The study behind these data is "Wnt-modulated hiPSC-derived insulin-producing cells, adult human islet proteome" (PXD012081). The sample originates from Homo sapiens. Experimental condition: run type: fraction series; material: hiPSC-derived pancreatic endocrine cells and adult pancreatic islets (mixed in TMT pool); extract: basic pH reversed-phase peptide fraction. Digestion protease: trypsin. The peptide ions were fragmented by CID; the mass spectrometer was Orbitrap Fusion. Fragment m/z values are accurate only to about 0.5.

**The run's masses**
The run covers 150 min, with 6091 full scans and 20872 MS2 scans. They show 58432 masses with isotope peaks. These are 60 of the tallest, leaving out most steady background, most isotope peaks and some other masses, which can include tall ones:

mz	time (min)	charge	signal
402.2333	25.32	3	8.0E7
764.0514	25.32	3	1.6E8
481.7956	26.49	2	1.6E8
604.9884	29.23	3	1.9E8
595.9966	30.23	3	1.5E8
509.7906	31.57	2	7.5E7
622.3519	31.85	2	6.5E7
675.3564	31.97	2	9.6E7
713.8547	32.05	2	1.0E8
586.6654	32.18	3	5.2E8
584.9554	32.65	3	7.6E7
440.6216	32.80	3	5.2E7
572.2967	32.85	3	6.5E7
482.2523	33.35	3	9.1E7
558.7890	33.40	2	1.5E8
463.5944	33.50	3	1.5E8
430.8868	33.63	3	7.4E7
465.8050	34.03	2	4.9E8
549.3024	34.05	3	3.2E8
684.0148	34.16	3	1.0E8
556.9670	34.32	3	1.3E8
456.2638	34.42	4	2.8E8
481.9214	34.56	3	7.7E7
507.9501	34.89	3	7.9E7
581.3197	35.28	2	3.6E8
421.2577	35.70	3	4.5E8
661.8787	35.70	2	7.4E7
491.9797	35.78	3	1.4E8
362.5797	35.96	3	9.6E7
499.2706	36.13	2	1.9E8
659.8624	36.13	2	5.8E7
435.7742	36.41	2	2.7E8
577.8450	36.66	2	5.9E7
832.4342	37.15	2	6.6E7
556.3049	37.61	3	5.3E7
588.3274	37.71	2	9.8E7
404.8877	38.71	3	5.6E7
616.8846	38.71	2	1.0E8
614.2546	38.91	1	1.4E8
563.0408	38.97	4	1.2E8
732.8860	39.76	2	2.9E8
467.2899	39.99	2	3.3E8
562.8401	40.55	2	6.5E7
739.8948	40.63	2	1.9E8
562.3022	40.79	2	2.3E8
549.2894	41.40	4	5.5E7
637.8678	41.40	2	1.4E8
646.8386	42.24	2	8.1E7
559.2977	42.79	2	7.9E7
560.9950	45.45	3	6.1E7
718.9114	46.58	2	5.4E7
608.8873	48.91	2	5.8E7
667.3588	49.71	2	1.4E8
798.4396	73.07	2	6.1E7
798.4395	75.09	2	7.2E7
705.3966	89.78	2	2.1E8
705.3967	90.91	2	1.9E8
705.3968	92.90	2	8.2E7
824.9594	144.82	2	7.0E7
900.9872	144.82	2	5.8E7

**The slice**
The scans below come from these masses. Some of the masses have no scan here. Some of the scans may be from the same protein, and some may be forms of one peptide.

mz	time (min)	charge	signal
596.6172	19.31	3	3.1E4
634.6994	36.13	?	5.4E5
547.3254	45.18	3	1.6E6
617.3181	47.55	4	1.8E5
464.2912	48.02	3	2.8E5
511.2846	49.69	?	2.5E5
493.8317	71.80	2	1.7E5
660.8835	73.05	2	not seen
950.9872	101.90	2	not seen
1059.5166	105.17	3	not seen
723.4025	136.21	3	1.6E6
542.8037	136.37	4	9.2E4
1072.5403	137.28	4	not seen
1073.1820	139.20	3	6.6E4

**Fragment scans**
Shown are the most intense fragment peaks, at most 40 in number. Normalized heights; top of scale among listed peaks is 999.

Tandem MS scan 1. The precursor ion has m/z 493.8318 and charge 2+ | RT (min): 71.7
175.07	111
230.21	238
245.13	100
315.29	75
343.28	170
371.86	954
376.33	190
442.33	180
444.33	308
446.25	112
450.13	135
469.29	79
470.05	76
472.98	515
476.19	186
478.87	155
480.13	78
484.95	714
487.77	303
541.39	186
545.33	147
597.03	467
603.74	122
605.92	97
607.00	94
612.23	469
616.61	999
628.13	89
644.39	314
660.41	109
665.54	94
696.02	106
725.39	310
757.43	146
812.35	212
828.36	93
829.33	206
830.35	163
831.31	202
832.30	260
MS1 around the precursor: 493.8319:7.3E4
Proposed peptide: (tmt)-LVVALSR 99%
Protein: Condensin complex subunit 3 (NCAPG, Q9BPX3)
Identified fragments:
175.07 y1
245.13 y2-NH3
315.29 a1
343.28 b1
442.33 b2
446.25 y4
484.95 p-H2O++
541.39 b3
545.33 y5
644.39 y6
725.39 b5

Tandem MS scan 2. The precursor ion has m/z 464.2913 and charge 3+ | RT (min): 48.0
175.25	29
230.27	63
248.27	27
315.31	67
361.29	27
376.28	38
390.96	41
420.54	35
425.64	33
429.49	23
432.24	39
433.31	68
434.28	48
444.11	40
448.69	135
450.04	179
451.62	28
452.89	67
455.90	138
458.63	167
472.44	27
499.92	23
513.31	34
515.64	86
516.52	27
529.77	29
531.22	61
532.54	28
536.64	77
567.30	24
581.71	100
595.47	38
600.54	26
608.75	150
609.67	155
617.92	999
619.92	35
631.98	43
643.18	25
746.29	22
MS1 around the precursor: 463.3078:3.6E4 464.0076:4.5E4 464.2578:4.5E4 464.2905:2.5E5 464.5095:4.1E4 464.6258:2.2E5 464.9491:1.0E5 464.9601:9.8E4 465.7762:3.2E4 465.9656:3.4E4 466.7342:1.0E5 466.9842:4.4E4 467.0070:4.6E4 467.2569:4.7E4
Proposed peptide: (tmt)-MAVTNLK(tmt)R 99%
Protein: Exocyst complex component 2 (EXOC2, Q96KP1)
Identified fragments:
361.29 b1
432.24 b2
458.63 p-H2O+++
513.31 b3-H2O
515.64 y7++
531.22 b3
608.75 b7++
746.29 b5

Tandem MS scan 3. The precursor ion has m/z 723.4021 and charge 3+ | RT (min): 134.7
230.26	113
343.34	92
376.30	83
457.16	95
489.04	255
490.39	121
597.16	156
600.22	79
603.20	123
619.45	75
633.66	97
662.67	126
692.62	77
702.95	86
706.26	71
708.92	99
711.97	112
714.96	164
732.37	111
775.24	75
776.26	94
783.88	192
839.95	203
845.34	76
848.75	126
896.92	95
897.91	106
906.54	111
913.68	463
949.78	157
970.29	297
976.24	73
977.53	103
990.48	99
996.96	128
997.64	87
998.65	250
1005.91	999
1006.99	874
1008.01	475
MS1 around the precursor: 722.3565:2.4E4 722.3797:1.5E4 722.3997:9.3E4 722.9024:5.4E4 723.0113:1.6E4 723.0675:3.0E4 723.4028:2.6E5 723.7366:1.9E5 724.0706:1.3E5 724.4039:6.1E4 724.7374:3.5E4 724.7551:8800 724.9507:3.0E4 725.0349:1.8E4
Proposed peptide: (tmt)-LMEEIMSEK(tmt)ENK(tmt) 99%
Protein: Probable ATP-dependent RNA helicase DDX5 (DDX5, P17844)
Identified fragments:
343.34 b1
376.30 y1
489.04 b6++ or y4++
490.39 y2
597.16 y6++ or b8++
603.20 b3
619.45 y3
662.67 y7++
732.37 b4
783.88 y9++
839.95 b10++
845.34 b5
896.92 b11++
913.68 y11++

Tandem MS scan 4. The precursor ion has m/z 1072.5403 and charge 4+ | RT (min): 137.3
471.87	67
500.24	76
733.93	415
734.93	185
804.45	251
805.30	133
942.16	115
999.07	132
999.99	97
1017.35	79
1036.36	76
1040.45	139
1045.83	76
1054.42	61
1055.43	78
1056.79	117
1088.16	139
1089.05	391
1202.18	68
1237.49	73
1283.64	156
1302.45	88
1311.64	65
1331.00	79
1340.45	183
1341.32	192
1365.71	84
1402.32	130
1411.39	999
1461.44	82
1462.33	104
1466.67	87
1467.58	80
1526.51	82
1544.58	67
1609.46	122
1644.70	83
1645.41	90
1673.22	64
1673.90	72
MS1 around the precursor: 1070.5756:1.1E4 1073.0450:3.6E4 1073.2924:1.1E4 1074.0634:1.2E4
Proposed peptide: (tmt)-ILPQQLDSIQGNAGGPK(tmt)PGSGEGC(cam)PPAMAGPGPGDQESR with an M+1 precursor 75% / (tmt)-ILPQQLDSIQGN(deam)AGGPK(tmt)PGSGEGC(cam)PPAMAGPGPGDQESR 5%
Protein: CUE domain-containing protein 1 (CUEDC1, Q9NWM3)
Identified fragments for the first candidate:
471.87 y9++
500.24 y10++
733.93 y15++
804.45 b13++
942.16 y9
999.07 y10 or y21-NH3++
1017.35 y30+++
1089.05 b17++
1302.45 b22++ or y25-H2O++
1311.64 y25++
1340.45 y26++
1365.71 b10
1461.44 y29++
1466.67 y15
1467.58 y15 isotope
1644.70 b29++
1673.22 b30++
1673.90 y33-H2O++

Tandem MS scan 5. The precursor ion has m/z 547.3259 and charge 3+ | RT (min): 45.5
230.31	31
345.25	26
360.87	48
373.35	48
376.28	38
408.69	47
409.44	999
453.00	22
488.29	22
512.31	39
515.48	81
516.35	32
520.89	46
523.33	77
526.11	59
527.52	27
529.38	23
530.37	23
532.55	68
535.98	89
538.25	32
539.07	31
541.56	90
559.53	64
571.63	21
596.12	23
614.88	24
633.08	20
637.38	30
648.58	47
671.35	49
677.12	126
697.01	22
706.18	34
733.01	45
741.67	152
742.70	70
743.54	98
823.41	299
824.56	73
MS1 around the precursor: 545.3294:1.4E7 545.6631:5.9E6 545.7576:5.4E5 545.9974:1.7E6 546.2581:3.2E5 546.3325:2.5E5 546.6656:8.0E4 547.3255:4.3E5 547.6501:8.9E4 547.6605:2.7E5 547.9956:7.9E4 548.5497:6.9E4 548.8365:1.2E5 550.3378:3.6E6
Proposed peptide: (tmt)-DK(tmt)N(deam)SVNFK(tmt) 95%
Protein: X-ray repair cross-complementing protein 6 (XRCC6, P12956)
Identified fragments:
345.25 b1
376.28 y1
409.44 b3++
523.33 y2
541.56 p-H2O+++
559.53 b6++
633.08 b7++
637.38 y3
648.58 y7++
823.41 y5
824.56 y5 isotope

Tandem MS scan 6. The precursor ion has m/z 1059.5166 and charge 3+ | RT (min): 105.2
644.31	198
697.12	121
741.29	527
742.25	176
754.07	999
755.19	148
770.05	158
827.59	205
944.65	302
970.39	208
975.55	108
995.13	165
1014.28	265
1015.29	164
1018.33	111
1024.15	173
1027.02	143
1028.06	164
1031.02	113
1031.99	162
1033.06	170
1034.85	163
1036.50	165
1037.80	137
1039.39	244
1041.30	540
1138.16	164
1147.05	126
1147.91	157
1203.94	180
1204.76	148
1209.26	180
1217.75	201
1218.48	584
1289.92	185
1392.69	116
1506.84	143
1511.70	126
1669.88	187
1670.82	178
Proposed peptide: (tmt)-GRVPAGQSYFVDFGSTEC(cam)SC(cam)PPGGGK(tmt) with an M+1 precursor 85%
Protein: Fibulin-2 (FBLN2, P98095)
Identified fragments:
644.31 y5
741.29 y6
742.25 y6 isotope
754.07 b12++
827.59 b13++
970.39 y8-H2O
1014.28 b17++
1138.16 b19++
1209.26 b20-H2O++
1218.48 b20++
1506.84 b12
1669.88 y14
1670.82 y14 isotope

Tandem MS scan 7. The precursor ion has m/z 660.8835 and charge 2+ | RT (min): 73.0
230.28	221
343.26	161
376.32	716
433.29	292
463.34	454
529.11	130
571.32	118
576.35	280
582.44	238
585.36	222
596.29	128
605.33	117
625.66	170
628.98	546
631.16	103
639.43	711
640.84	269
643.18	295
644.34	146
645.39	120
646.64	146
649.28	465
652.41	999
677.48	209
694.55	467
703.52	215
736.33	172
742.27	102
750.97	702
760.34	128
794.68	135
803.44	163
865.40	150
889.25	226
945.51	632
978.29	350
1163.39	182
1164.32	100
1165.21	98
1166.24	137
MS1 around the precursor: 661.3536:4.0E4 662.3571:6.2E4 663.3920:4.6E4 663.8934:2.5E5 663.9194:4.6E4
Proposed peptide: (tmt)-ILEMNDK(tmt) 99%
Protein: MORC family CW-type zinc finger protein 3 (MORC3, Q14149)
Identified fragments:
343.26 b1
376.32 y1
433.29 y5++
585.36 b3
605.33 y3
736.33 y4
865.40 y5
945.51 b6

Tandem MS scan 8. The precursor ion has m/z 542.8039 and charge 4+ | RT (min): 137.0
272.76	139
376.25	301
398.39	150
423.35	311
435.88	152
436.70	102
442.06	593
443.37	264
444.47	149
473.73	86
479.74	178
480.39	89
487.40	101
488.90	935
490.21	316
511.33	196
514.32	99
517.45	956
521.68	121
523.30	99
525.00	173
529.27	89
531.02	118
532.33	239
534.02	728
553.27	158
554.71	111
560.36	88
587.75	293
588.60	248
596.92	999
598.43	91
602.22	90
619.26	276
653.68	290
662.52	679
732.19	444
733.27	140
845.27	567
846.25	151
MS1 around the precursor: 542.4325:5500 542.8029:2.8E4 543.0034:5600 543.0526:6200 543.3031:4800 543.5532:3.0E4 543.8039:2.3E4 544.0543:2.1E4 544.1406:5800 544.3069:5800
Same neutral mass as scan 3, at another charge, but 2 min later. The peaks in common include that scan's b4, b5, y1, y2, y3 and y7++.
Proposed peptide: (tmt)-LMEEIMSEK(tmt)ENK(tmt) 99%
Protein: Probable ATP-dependent RNA helicase DDX5 (DDX5, P17844)
Identified fragments:
376.25 y1
398.39 y6+++
442.06 y7+++
488.90 b6++
490.21 y2
532.33 b7++
553.27 y5++
587.75 b8-H2O++ or y6-H2O++
596.92 y6++ or b8++
602.22 y3-NH3
619.26 y3
662.52 y7++
732.19 b4
733.27 b4 isotope
845.27 b5
846.25 b5 isotope

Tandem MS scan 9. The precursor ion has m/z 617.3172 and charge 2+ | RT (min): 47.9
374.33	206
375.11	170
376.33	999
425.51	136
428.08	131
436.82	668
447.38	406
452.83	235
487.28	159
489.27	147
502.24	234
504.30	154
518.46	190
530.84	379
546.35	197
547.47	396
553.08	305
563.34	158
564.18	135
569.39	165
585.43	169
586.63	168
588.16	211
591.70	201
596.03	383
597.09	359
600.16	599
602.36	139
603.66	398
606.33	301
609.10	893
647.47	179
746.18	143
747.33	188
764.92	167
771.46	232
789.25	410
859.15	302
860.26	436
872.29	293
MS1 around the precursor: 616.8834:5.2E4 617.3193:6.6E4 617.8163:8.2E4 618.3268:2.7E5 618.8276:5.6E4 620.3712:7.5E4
Proposed peptide: (tmt)-GSQEDLEAR 30%
Protein: Phosphatidylinositol polyphosphate 5-phosphatase type IV (INPP5E, Q9NRR6), if the peptide is right
Identified fragments:
374.33 b2
502.24 b3
609.10 p-NH3++
746.18 b5
860.26 y7

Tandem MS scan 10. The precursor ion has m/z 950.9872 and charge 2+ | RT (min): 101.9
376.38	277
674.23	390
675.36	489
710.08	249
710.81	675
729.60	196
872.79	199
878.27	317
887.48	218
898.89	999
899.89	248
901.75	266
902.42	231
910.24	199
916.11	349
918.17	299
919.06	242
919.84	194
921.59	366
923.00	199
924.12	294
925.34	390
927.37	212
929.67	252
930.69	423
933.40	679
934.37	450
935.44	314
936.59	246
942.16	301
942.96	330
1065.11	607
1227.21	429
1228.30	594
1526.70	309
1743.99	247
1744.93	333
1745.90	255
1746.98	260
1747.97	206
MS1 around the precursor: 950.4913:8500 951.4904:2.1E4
Proposed peptide: (tmt)-ENEFSFEDNAIK(tmt) 90%
Protein: Chromodomain-helicase-DNA-binding protein 3 (CHD3, Q12873)
Identified fragments:
674.23 y4
918.17 y6
1065.11 y7
1227.21 b8

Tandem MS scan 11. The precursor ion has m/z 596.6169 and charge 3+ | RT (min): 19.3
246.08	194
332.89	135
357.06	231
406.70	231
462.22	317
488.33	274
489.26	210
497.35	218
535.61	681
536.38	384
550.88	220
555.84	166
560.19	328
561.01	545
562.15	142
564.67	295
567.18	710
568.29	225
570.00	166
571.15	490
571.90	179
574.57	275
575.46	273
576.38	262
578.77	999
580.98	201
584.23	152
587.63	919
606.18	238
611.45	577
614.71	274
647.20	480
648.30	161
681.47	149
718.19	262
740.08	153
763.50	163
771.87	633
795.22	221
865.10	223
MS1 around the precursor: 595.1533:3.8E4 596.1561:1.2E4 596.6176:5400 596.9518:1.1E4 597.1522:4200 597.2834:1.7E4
Proposed peptide: (tmt)-HEAPMQM(ox)ASAQDAR 98%
Protein: Ras-related protein Rab-3C (RAB3C, Q96E17)
Identified fragments:
246.08 y2
462.22 b6++
497.35 y9++
535.61 b7++
560.19 y5
567.18 b3
568.29 b3 isotope
571.15 b8++
611.45 y11++
614.71 b9++
647.20 y6
648.30 y6 isotope
718.19 y7
771.87 b12++
795.22 b5

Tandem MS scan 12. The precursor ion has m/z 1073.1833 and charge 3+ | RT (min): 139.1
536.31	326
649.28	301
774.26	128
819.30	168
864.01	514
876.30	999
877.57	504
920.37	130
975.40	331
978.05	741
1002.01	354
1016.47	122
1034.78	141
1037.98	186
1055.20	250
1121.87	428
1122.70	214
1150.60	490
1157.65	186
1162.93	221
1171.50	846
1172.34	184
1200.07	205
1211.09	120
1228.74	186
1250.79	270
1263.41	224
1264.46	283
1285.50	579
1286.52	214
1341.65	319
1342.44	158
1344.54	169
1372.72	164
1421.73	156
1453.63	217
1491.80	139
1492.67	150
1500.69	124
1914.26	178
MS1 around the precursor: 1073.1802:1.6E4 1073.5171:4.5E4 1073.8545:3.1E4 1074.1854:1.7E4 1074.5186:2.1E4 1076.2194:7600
Proposed peptide: (ac)-GDTSEDASIHRLEGTDLDC(cam)QVGGLIC(cam)K(tmt) 99%
Protein: Pre-mRNA-splicing factor ATP-dependent RNA helicase PRP16 (DHX38, Q92620)
Identified fragments:
536.31 y2
649.28 y3
819.30 y5
864.01 b16++
876.30 y6
920.37 b17++
975.40 y7
978.05 b18++
1002.01 y25+++
1055.20 b10
1121.87 b20++
1150.60 y18++
1162.93 b21-NH3++ or b21-H2O++
1171.50 b21++
1200.07 b22++
1228.74 b23++
1250.79 y20++
1263.41 y9
1285.50 b24++
1341.65 b25++
1421.73 b26++
1453.63 b13
1491.80 y11

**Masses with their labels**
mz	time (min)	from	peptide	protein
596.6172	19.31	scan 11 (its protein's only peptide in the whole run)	(tmt)-HEAPMQM(ox)ASAQDAR	RAB3C (rests on one peptide)
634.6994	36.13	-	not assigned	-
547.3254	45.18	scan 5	(tmt)-DK(tmt)N(deam)SVNFK(tmt)	XRCC6
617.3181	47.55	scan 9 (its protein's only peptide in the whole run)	(tmt)-GSQEDLEAR (only a guess)	INPP5E, if the peptide is right (rests on one peptide)
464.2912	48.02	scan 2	(tmt)-MAVTNLK(tmt)R	EXOC2
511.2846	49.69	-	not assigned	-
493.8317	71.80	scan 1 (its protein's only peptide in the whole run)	(tmt)-LVVALSR	NCAPG (rests on one peptide)
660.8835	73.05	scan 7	(tmt)-ILEMNDK(tmt)	MORC3
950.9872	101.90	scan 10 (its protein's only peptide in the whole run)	(tmt)-ENEFSFEDNAIK(tmt)	CHD3 (rests on one peptide)
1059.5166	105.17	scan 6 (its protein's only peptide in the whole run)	(tmt)-GRVPAGQSYFVDFGSTEC(cam)SC(cam)PPGGGK(tmt) with an M+1 precursor	FBLN2 (rests on one peptide)
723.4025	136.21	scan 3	(tmt)-LMEEIMSEK(tmt)ENK(tmt)	DDX5
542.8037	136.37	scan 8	(tmt)-LMEEIMSEK(tmt)ENK(tmt)	DDX5
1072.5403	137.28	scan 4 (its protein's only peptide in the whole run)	(tmt)-ILPQQLDSIQGNAGGPK(tmt)PGSGEGC(cam)PPAMAGPGPGDQESR with an M+1 precursor (modification uncertain)	CUEDC1 (rests on one peptide)
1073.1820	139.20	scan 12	(ac)-GDTSEDASIHRLEGTDLDC(cam)QVGGLIC(cam)K(tmt)	DHX38